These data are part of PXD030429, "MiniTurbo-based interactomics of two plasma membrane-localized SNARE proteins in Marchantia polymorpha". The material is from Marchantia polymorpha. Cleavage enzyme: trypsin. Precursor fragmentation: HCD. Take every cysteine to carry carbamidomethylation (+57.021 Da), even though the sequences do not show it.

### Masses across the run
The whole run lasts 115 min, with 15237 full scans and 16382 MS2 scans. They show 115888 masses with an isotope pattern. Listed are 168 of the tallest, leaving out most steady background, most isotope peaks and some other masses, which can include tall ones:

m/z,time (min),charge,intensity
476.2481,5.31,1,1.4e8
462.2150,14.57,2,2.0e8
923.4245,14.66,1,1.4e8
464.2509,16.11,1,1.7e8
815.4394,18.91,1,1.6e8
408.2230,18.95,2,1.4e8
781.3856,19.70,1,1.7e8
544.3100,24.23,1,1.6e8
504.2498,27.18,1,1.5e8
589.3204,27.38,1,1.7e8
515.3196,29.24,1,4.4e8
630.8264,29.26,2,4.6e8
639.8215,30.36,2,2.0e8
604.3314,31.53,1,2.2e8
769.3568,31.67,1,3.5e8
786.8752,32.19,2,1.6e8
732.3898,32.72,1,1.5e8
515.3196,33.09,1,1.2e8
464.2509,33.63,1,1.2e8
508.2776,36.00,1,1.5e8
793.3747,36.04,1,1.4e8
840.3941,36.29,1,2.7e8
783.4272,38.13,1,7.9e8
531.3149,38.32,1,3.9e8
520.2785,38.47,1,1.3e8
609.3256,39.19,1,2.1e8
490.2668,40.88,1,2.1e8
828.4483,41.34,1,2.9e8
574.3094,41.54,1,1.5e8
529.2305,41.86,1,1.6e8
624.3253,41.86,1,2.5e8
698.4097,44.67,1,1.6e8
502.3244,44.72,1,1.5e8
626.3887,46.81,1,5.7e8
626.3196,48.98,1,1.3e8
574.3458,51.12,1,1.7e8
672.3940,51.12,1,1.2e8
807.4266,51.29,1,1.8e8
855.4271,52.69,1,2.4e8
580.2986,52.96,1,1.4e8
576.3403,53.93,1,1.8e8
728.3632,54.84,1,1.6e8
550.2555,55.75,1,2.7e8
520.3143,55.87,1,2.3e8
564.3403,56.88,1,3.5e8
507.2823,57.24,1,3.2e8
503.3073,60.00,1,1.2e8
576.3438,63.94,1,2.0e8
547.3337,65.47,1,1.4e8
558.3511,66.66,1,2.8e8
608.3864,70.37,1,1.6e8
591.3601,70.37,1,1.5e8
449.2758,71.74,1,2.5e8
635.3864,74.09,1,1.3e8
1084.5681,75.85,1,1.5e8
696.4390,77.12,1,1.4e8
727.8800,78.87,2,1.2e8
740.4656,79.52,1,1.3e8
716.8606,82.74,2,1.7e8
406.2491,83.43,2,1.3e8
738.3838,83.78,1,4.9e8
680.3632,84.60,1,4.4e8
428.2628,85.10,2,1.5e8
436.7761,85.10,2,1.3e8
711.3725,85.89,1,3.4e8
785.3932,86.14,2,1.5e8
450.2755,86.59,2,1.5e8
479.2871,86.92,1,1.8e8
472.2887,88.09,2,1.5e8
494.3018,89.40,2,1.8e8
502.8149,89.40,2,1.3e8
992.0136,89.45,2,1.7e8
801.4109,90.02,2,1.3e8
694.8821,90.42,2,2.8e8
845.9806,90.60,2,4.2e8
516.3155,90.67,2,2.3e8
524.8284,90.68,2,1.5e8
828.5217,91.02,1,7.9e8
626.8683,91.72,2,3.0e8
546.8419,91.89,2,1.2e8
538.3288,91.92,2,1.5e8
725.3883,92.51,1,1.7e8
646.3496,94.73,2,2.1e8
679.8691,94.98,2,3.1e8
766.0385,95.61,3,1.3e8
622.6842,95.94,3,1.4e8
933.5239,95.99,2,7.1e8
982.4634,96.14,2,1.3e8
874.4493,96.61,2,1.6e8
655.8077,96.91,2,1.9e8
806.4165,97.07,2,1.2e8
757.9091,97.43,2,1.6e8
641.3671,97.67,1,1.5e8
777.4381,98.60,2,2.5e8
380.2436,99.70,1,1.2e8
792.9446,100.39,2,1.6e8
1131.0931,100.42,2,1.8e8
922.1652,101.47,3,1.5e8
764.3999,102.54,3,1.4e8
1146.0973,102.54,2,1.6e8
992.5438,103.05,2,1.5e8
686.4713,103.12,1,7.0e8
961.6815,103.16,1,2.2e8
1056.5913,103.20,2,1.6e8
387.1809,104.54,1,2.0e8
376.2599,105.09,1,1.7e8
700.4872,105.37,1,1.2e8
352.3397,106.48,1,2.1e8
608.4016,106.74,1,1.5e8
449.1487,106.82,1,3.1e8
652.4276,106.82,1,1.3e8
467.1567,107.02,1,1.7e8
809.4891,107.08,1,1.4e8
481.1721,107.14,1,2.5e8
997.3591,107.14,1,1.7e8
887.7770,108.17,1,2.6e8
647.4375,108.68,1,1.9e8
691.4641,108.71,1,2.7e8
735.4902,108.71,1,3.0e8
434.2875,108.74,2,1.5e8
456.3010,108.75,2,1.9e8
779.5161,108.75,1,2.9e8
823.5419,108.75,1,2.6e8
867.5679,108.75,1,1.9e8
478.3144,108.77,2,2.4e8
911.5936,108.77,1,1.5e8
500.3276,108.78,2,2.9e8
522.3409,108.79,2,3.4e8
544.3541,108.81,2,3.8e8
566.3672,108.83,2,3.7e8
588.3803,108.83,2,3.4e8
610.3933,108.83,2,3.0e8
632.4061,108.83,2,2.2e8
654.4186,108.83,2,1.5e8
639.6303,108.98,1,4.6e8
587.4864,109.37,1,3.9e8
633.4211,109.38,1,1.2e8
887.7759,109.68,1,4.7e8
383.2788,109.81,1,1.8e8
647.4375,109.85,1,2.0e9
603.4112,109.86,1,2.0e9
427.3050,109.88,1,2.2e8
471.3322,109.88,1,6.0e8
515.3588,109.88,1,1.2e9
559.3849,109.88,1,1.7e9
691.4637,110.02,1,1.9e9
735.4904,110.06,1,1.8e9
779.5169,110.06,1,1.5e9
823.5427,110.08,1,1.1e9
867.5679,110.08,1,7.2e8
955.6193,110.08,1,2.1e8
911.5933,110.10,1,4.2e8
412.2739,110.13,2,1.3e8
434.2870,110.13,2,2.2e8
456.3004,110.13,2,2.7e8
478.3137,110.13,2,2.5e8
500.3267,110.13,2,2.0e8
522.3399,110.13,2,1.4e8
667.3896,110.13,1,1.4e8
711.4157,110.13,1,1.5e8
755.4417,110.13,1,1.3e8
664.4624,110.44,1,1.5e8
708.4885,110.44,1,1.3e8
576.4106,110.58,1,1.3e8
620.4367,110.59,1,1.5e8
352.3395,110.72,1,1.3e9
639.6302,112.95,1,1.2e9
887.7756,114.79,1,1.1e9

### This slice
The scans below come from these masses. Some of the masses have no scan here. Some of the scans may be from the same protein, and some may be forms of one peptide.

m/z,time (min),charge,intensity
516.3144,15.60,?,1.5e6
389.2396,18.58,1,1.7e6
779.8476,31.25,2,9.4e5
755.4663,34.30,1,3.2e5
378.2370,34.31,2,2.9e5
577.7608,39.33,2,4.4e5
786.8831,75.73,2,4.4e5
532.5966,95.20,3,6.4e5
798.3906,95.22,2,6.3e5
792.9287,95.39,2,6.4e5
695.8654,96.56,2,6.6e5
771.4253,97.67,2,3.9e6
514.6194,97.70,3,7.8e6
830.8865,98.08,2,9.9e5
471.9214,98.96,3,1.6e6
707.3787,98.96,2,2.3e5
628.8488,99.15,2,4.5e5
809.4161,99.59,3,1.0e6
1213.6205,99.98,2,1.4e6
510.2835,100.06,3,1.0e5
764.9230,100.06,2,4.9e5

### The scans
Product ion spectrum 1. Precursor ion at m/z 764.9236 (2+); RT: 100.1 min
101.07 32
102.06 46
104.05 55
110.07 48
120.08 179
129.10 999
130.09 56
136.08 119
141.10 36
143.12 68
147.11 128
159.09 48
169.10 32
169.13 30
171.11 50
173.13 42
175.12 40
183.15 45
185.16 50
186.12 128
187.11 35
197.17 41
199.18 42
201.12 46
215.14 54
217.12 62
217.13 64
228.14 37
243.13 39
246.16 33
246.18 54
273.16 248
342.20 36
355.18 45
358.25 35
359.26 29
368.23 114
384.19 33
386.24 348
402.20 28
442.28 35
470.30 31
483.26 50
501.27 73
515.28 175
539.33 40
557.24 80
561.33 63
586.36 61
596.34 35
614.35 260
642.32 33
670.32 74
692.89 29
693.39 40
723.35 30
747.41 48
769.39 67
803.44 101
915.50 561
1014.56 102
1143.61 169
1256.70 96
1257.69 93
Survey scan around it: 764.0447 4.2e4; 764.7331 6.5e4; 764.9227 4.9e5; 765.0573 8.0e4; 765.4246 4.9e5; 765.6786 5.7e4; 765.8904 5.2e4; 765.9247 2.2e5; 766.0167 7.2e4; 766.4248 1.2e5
Best hit: SGKIEVPAWSDLVK
Reliability: 0.99
From: 40S ribosomal protein S19 (AXG93_1712s1130, A0A176W0F6)
Fragment matches: 102.06: imm. E, 129.10: y1-18, 130.09: y1-17, 141.10: internal PA-28, 147.11: y1, 159.09: imm. W, 169.10: internal PA, 186.12: internal GK, 215.14: internal IE-28, 243.13: internal IE, 246.18: y2, 273.16: b3, 342.20: internal IEV, 355.18: internal PAW, 358.25: a4, 359.26: y3, 368.23: b4-18, 386.24: b4, 470.30: internal KIEV, 515.28: b5, 557.24: internal PAWSD, 561.33: y5, 586.36: a6, 596.34: b6-18, 614.35: b6, 670.32: internal PAWSDL, 693.39: b7-18, 747.41: y6, 915.50: y8, 1014.56: y9, 1143.61: y10, 1256.70: y11

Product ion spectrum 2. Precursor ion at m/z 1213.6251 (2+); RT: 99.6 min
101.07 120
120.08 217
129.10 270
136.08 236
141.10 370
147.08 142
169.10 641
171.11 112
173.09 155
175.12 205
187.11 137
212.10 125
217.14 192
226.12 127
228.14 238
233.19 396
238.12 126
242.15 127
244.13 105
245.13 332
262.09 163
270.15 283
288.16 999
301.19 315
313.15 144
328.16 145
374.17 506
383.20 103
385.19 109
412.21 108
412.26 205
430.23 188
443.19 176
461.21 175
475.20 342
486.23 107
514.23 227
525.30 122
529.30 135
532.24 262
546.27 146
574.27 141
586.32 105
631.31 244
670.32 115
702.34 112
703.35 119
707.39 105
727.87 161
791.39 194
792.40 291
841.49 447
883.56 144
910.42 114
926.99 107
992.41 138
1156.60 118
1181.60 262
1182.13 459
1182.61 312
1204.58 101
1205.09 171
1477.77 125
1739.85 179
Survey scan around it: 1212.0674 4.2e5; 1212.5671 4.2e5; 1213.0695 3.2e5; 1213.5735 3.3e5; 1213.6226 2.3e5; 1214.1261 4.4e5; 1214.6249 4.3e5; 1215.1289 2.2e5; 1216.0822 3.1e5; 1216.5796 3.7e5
Best hit: VNNM(+15.99)VLFDQSTYDKLLVEGPK
Reliability: 0.90
From: 40S ribosomal protein S25 (AXG93_136s1190, A0A176W4Z5)
Fragment matches: 101.07: imm. Q, 120.08: imm. F, 129.10: y1-18, 136.08: imm. Y, 301.19: y3, 328.16: b3, 412.21: y4-18, 430.23: y4, 475.20: b4, 529.30: y5, 546.27: a5, 574.27: b5, 670.32: b6-17, 883.56: y8, 926.99: y16^2, 1205.09: prec-17^2, 1477.77: y13, 1739.85: y15

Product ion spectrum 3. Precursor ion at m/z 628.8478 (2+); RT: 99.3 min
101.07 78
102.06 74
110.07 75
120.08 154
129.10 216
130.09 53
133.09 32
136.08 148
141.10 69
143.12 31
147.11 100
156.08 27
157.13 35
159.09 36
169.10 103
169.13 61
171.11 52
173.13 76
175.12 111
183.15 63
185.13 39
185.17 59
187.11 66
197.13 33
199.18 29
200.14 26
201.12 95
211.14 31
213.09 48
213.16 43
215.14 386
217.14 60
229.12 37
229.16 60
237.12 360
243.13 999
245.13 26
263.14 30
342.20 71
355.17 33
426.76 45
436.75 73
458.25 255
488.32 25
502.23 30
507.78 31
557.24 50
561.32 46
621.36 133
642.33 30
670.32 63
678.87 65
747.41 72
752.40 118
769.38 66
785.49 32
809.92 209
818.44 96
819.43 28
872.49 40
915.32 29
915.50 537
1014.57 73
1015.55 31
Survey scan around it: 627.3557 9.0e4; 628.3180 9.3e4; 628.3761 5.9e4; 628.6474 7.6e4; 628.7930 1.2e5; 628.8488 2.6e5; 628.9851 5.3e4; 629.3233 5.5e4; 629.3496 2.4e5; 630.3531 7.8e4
Relative to scan 1, this peptide measures about 272.15 Da lighter. Recurring here: scan 1's y1, y5, y6, y8 and y9. Shifted by that mass: scan 1's b5 to 243.13 (b2 here), b6 to 342.20 (b3 here).
Best hit: IEVPAWSDLVK
Reliability: 0.99
From: 40S ribosomal protein S19 (AXG93_1712s1130, A0A176W0F6)
Fragment matches: 102.06: imm. E, 129.10: y1-18, 130.09: y1-17, 141.10: internal PA-28, 147.11: y1, 159.09: imm. W, 169.10: internal PA, 169.13: internal VP-28, 185.17: internal LV-28, 197.13: internal VP, 201.12: internal EV-28, 213.16: internal LV, 215.14: a2, 229.12: internal EV, 229.16: y2-17, 243.13: b2, 342.20: b3, 355.17: internal PAW, 458.25: y8^2, 502.23: internal WSDL, 507.78: y9^2, 561.32: y5, 670.32: internal PAWSDL, 747.41: y6, 818.44: y7, 915.50: y8, 1014.57: y9

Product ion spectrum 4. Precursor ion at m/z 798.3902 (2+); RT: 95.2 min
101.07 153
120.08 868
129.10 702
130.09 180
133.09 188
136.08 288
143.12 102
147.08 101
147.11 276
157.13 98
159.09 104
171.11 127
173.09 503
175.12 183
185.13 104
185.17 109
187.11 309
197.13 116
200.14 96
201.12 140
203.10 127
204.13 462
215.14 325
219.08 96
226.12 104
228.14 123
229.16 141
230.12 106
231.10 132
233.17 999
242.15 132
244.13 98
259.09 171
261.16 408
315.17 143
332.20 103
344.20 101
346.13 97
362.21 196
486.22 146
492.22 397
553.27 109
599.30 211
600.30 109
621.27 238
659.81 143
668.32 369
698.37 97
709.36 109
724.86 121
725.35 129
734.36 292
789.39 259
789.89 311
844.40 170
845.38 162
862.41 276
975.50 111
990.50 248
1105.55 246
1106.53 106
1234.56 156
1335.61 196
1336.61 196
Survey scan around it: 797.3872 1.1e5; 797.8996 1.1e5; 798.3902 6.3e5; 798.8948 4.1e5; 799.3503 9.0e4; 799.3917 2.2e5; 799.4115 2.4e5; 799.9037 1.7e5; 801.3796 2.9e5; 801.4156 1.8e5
Best hit: FLTEDKQLECQGK
Reliability: 0.99
From: Photosystem I reaction center subunit N, chloroplastic (AXG93_2779s1190, A0A176W4N1)
Fragment matches: 101.07: imm. Q, 120.08: imm. F, 129.10: y1-18, 130.09: y1-17, 147.11: y1, 187.11: y2-17, 197.13: internal LT-18, 203.10: internal TE-28, 204.13: y2, 215.14: internal LT, 231.10: internal TE, 233.17: a2, 242.15: internal QL, 244.13: internal DK, 261.16: b2, 315.17: y3-17, 332.20: y3, 344.20: b3-18, 346.13: internal TED, 362.21: b3, 492.22: y4, 553.27: y9^2, 621.27: y5, 659.81: y11-17^2, 668.32: y11^2, 724.86: y12^2, 725.35: y12^2 13C, 734.36: y6, 789.39: prec-18^2, 789.89: prec-17^2, 844.40: y7-18, 845.38: y7-17, 862.41: y7, 990.50: y8, 1105.55: y9, 1335.61: y11, 1336.61: y11 13C

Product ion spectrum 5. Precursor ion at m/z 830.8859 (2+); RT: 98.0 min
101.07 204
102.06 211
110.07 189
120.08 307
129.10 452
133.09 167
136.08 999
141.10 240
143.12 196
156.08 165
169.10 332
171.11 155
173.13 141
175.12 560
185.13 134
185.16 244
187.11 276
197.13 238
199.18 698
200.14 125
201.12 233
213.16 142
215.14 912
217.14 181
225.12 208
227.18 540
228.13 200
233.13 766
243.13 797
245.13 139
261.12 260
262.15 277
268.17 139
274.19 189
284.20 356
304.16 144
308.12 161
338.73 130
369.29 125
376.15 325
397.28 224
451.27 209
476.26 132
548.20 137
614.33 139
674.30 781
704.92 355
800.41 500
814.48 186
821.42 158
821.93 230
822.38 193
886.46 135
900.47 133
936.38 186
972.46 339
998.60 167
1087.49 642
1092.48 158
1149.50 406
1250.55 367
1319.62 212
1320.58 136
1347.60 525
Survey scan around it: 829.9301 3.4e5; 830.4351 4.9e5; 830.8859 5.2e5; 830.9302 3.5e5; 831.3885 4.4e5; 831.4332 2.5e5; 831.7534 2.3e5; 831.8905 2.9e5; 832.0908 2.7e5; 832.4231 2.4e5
Best hit: ELAPYDGDWYYIR
Reliability: 0.99
From: 40S ribosomal protein S19 (AXG93_1712s1130, A0A176W0F6)
Fragment matches: 102.06: a1, 136.08: imm. Y, 175.12: y1, 215.14: a2, 225.12: b2-18, 243.13: b2, 376.15: internal PYD, 451.27: y3, 548.20: internal PYDGD, 614.33: y4, 674.30: y10^2, 800.41: y5, 972.46: y7, 1087.49: y8, 1250.55: y9, 1347.60: y10

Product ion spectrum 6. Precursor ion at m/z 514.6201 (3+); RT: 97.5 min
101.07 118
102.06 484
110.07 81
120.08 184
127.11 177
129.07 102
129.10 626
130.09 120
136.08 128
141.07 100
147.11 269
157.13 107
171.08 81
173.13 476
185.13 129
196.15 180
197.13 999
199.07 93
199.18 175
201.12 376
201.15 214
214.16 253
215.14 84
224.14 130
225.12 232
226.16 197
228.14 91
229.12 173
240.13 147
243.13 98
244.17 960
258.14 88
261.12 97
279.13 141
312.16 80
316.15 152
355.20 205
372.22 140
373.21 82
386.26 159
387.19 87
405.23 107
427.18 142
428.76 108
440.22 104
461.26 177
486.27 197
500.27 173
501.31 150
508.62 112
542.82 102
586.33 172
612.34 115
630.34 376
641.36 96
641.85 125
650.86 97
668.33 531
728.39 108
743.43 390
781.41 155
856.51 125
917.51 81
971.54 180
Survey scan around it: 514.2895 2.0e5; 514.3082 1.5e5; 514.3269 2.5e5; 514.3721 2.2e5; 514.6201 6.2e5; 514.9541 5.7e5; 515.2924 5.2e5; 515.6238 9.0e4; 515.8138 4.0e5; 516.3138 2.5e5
Best hit: QLESIDIIEKEPK
Reliability: 0.99
From: 40S ribosomal protein S19 (AXG93_1712s1130, A0A176W0F6)
Fragment matches: 101.07: a1, 102.06: imm. E, 129.10: y1-18, 130.09: y1-17, 147.11: y1, 173.13: internal SI-28, 201.12: internal SI, 214.16: a2, 215.14: internal LE-28, 224.14: b2-18, 225.12: b2-17, 226.16: y2-18, 229.12: internal ID, 240.13: internal EK-18, 243.13: internal LE, 244.17: y2, 258.14: internal EK, 316.15: internal SID, 355.20: y3-18, 372.22: y6^2, 373.21: y3, 387.19: internal EKE, 428.76: y7^2, 440.22: b4-18, 486.27: y8^2, 500.27: internal IEKE, 501.31: y4, 508.62: prec-18^3, 542.82: y9^2, 586.33: y10^2, 612.34: y5-18, 630.34: y5, 641.85: y11-18^2, 650.86: y11^2, 668.33: b6-18, 743.43: y6, 781.41: b7-18, 856.51: y7, 971.54: y8

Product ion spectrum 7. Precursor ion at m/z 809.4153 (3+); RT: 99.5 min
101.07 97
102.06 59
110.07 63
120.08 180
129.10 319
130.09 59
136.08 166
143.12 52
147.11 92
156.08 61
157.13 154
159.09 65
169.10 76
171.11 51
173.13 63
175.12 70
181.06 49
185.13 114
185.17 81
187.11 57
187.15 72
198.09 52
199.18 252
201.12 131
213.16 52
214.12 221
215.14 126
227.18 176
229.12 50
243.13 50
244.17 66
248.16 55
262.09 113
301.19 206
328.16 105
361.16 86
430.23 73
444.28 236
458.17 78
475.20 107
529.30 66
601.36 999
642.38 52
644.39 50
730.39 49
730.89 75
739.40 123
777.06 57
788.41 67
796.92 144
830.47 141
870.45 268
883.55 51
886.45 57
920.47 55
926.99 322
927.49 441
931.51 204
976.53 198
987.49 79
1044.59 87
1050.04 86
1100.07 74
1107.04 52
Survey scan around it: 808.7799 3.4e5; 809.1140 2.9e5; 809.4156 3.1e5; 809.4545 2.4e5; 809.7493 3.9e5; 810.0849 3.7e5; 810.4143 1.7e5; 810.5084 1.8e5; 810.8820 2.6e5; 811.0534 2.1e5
The same neutral mass as scan 2, in a different charge state and at about the same time. The peaks in common include scan 2's b3, b4, y3, y4, y5, y8 and y16^2.
Best hit: VNNM(+15.99)VLFDQSTYDKLLVEGPK
Reliability: 0.99
From: 40S ribosomal protein S25 (AXG93_136s1190, A0A176W4Z5)
Fragment matches: 101.07: imm. Q, 102.06: imm. E, 120.08: imm. F, 129.10: y1-18, 130.09: y1-17, 136.08: imm. Y, 147.11: y1, 214.12: b2, 244.17: y2, 301.19: y3, 328.16: b3, 361.16: internal NM(+15.99)V, 430.23: y4, 458.17: b4-17, 475.20: b4, 529.30: y5, 642.38: y6, 730.39: y13-18^2, 730.89: y13-17^2, 739.40: y13^2, 796.92: y14^2, 870.45: y15^2, 883.55: y8, 926.99: y16^2, 927.49: y16^2 13C, 976.53: y17^2, 1050.04: y18^2
Probable co-eluting peptide: LLEGDPLKIDQSALTGESLPVTK/3 at m/z 808.78, with 227.18: b2, 248.16: y2, 444.28: y4, 830.47: y8, 931.51: y9, 1044.59: y10

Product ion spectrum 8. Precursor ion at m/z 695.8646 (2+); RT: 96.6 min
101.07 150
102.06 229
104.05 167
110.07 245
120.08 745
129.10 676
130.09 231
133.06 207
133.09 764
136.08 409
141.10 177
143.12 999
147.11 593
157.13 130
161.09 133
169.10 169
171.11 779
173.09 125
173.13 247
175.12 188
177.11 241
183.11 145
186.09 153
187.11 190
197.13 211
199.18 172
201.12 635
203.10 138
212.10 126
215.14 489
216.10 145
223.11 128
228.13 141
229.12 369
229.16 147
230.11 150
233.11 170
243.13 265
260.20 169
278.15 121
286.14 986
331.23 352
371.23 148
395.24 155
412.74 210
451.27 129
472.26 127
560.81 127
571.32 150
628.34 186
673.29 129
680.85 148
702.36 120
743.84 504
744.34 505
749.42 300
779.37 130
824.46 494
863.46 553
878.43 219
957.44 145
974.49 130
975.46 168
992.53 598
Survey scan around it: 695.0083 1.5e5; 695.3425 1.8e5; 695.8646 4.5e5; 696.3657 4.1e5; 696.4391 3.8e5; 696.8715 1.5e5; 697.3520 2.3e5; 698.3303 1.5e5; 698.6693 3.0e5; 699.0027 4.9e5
Best hit: GLDLENGDFVAIK
Reliability: 0.99
From: non-specific serine/threonine protein kinase (AXG93_1762s1220, A0A176WAL4)
Fragment matches: 102.06: imm. E, 120.08: imm. F, 129.10: y1-18, 130.09: y1-17, 143.12: a2, 147.11: y1, 171.11: b2, 260.20: y2, 286.14: b3, 331.23: y3, 749.42: y7, 863.46: y8, 974.49: y9-18

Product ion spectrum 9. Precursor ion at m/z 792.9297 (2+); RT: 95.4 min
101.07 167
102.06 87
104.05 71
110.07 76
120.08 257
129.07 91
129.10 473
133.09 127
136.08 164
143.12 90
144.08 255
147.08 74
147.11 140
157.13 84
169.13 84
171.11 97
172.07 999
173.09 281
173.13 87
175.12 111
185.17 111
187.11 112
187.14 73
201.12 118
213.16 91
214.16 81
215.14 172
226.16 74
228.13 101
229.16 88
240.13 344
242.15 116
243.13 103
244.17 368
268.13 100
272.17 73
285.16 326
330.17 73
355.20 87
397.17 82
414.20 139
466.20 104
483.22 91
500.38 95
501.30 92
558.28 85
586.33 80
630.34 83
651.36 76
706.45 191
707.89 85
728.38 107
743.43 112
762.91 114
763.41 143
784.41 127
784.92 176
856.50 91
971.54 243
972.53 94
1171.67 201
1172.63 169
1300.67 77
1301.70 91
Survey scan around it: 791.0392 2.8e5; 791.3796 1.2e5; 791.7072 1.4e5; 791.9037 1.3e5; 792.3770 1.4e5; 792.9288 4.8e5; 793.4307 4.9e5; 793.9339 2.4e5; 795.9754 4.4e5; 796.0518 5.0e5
Against scan 6, this peptide measures about 43.01 Da heavier. Recurring here: that scan's y1, y2, y4, y5, y6, y7, y8 and y10^2.
Best hit: (+43.01)-QLESIDIIEKEPK
Reliability: 0.90
From: 40S ribosomal protein S19 (AXG93_1712s1130, A0A176W0F6)
Fragment matches: 101.07: imm. Q, 102.06: imm. E, 129.10: y1-18, 144.08: a1, 147.11: y1, 172.07: b1, 226.16: y2-18, 244.17: y2, 268.13: b2-17, 285.16: b2, 330.17: internal LES, 355.20: y3-18, 397.17: b3-17, 414.20: b3, 483.22: b4-18, 501.30: y4, 586.33: y10^2, 630.34: y5, 743.43: y6, 784.41: prec-17^2, 856.50: y7, 971.54: y8, 1171.67: y10

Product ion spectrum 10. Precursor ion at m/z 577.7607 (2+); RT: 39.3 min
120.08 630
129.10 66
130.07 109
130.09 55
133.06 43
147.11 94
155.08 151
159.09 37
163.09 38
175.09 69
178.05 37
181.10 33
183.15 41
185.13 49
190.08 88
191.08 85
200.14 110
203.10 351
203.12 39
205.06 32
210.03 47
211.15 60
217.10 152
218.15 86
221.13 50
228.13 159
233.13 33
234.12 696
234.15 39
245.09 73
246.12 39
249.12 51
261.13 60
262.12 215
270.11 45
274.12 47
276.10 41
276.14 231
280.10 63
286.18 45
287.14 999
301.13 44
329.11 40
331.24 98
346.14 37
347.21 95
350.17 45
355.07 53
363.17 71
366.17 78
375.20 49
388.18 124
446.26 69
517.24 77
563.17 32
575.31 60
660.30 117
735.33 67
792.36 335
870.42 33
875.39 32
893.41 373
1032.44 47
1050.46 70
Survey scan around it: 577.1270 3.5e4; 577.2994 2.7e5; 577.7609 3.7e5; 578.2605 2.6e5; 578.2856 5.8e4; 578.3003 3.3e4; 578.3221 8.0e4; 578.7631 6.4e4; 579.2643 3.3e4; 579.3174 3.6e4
Best hit: NFTGCEDLAK
Reliability: 0.99
From: Photosystem I reaction center subunit N, chloroplastic (AXG93_2779s1190, A0A176W4N1)
Fragment matches: 120.08: imm. F, 129.10: y1-18, 130.09: y1-17, 147.11: y1, 185.13: internal LA, 200.14: y2-18, 218.15: y2, 221.13: internal FT-28, 234.12: a2, 245.09: b2-17, 249.12: internal FT, 262.12: b2, 331.24: y3, 346.14: b3-17, 363.17: b3, 446.26: y4, 575.31: y5, 735.33: y6, 792.36: y7, 875.39: y8-18, 893.41: y8

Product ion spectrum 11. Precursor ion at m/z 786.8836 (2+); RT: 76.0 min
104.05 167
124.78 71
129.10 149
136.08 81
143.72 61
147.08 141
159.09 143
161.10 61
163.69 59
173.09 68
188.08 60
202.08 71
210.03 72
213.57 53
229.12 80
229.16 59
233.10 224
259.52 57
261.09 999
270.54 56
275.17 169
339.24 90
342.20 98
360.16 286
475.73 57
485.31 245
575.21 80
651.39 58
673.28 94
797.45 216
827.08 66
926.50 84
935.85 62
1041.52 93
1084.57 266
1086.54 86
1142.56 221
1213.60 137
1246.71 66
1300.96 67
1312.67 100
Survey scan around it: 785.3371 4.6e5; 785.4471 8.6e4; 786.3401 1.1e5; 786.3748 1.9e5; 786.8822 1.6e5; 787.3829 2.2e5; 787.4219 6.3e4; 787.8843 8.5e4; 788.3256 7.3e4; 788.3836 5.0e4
Best hit: MEVATDEPNTPIKQ
Reliability: 0.99
From: inorganic diphosphatase (AXG93_2210s1200, A0A176VZA4)
Fragment matches: 104.05: imm. M, 147.08: y1, 173.09: internal AT, 229.12: internal EV, 233.10: a2, 261.09: b2, 275.17: y2, 339.24: internal PIK, 360.16: b3, 485.31: y4, 651.39: internal PNTPIK, 797.45: y7, 926.50: y8, 1041.52: y9, 1142.56: y10, 1213.60: y11, 1312.67: y12

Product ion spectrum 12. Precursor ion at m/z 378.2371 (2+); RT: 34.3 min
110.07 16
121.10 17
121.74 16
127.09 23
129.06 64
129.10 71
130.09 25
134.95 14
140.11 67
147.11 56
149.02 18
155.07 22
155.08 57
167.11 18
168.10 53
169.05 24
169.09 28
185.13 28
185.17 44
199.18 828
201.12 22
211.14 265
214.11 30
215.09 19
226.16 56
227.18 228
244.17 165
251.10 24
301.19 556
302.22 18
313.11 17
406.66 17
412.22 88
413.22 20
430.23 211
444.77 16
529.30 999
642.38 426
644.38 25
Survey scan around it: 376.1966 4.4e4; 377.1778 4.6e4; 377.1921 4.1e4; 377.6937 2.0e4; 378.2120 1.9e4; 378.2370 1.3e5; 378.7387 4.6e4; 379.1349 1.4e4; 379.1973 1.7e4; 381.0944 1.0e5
Against scan 7, the neutral mass is about 1670.76 Da lighter. Shared peaks include that scan's y1, y2, y3, y4, y5 and y6.
Best hit: LLVEGPK
Reliability: 0.99
From: 40S ribosomal protein S25 (AXG93_136s1190, A0A176W4Z5)
Fragment matches: 127.09: internal GP-28, 129.10: y1-18, 130.09: y1-17, 147.11: y1, 155.08: internal GP, 199.18: a2, 226.16: y2-18, 227.18: b2, 244.17: y2, 301.19: y3, 412.22: y4-18, 430.23: y4, 529.30: y5, 642.38: y6

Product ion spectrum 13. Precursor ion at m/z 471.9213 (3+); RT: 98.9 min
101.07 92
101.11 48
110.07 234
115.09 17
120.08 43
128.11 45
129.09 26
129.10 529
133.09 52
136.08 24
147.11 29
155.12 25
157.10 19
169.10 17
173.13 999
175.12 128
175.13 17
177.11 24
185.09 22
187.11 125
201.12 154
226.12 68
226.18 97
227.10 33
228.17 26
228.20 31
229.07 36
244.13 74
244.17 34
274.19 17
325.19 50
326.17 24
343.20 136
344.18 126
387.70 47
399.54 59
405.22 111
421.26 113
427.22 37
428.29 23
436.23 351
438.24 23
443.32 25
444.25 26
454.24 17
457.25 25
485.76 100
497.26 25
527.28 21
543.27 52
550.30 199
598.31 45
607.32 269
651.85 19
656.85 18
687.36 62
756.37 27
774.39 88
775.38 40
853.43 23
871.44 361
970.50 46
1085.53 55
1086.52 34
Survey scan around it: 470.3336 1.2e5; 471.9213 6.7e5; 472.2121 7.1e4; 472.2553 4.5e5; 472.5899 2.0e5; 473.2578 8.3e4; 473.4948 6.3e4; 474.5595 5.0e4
Best hit: TVKDVPSHEFVR
Reliability: 0.99
From: 40S ribosomal protein S19 (AXG93_1712s1130, A0A176W0F6)
Fragment matches: 101.11: imm. K, 110.07: imm. H, 120.08: imm. F, 157.10: internal PS-28, 173.13: a2, 175.12: y1, 185.09: internal PS, 201.12: b2, 228.17: internal VK, 244.13: internal KD, 274.19: y2, 343.20: internal VKD, 344.18: y5^2, 387.70: y6^2, 405.22: y10^3, 421.26: y3, 427.22: b4-17, 436.23: y7^2, 438.24: y11^3, 444.25: b4, 485.76: y8^2, 497.26: b9^2, 543.27: y9^2, 550.30: y4, 598.31: y10-18^2, 607.32: y10^2, 656.85: y11^2, 687.36: y5, 756.37: y6-18, 774.39: y6, 853.43: y7-18, 871.44: y7, 1085.53: y9

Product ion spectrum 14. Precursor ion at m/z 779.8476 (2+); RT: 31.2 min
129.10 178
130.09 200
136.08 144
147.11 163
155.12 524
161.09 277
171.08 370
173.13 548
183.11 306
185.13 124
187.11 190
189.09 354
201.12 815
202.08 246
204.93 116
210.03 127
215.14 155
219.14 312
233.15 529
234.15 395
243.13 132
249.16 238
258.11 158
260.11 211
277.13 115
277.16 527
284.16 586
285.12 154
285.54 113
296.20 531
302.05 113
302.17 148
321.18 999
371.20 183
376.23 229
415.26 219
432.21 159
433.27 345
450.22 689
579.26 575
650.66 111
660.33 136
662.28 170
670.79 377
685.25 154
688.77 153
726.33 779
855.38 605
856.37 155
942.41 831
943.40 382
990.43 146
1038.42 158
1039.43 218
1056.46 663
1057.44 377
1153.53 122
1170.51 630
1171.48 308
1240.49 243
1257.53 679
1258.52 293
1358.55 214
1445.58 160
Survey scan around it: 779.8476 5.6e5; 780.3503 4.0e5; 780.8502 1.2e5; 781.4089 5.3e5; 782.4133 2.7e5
Best hit: LSTSNNSEFEESSK
Reliability: 0.99
From: non-specific serine/threonine protein kinase (AXG93_1762s1220, A0A176WAL4)
Fragment matches: 129.10: y1-18, 130.09: y1-17, 147.11: y1, 161.09: internal ST-28, 171.08: internal ST-18, 173.13: a2, 183.11: b2-18, 189.09: internal ST, 201.12: b2, 202.08: internal SN, 234.15: y2, 284.16: b3-18, 302.17: b3, 321.18: y3, 371.20: b4-18, 432.21: y4-18, 450.22: y4, 579.26: y5, 670.79: y12-18^2, 726.33: y6, 855.38: y7, 942.41: y8, 1039.43: y9-17, 1056.46: y9, 1170.51: y10, 1240.49: y11-17, 1257.53: y11

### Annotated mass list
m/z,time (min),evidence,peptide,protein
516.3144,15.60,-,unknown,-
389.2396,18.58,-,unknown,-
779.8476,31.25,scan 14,LSTSNNSEFEESSK,non-specific serine/threonine protein kinase (A0A176WAL4)
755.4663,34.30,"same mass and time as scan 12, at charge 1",LLVEGPK,40S ribosomal protein S25 (A0A176W4Z5)
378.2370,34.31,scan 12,LLVEGPK,40S ribosomal protein S25 (A0A176W4Z5)
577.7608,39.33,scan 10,NFTGCEDLAK,"Photosystem I reaction center subunit N, chloroplastic (A0A176W4N1)"
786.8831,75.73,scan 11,MEVATDEPNTPIKQ,inorganic diphosphatase (A0A176VZA4)
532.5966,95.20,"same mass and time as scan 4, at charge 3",FLTEDKQLECQGK,"Photosystem I reaction center subunit N, chloroplastic (A0A176W4N1)"
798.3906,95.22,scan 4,FLTEDKQLECQGK,"Photosystem I reaction center subunit N, chloroplastic (A0A176W4N1)"
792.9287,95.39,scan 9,(+43.01)-QLESIDIIEKEPK,40S ribosomal protein S19 (A0A176W0F6)
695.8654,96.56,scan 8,GLDLENGDFVAIK,non-specific serine/threonine protein kinase (A0A176WAL4)
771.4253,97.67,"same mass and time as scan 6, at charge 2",QLESIDIIEKEPK,40S ribosomal protein S19 (A0A176W0F6)
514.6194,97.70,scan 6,QLESIDIIEKEPK,40S ribosomal protein S19 (A0A176W0F6)
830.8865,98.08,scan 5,ELAPYDGDWYYIR,40S ribosomal protein S19 (A0A176W0F6)
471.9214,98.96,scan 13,TVKDVPSHEFVR,40S ribosomal protein S19 (A0A176W0F6)
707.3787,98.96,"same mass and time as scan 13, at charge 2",TVKDVPSHEFVR,40S ribosomal protein S19 (A0A176W0F6)
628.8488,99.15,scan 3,IEVPAWSDLVK,40S ribosomal protein S19 (A0A176W0F6)
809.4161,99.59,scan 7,VNNM(+15.99)VLFDQSTYDKLLVEGPK,40S ribosomal protein S25 (A0A176W4Z5)
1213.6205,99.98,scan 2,VNNM(+15.99)VLFDQSTYDKLLVEGPK,40S ribosomal protein S25 (A0A176W4Z5)
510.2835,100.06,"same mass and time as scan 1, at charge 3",SGKIEVPAWSDLVK,40S ribosomal protein S19 (A0A176W0F6)
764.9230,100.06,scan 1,SGKIEVPAWSDLVK,40S ribosomal protein S19 (A0A176W0F6)

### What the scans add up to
- Scans 1, 3, 5, 6, 9 and 13: 5 peptides of 40S ribosomal protein S19 (AXG93_1712s1130, A0A176W0F6). These scans cover residues 7-18, 27-40, 46-58 and 108-120 of its 149 residues.
- Scans 2, 7 and 12: 2 peptides of 40S ribosomal protein S25 (AXG93_136s1190, A0A176W4Z5). These scans cover residues 82-102 of its 153 residues.
- Scans 4 and 10: 2 peptides of Photosystem I reaction center subunit N, chloroplastic (AXG93_2779s1190, A0A176W4N1). These scans cover residues 123-132 and 138-150 of its 165 residues.
- Scans 8 and 14: 2 peptides of non-specific serine/threonine protein kinase (AXG93_1762s1220, A0A176WAL4). These scans cover residues 217-229 and 576-589 of its 1683 residues.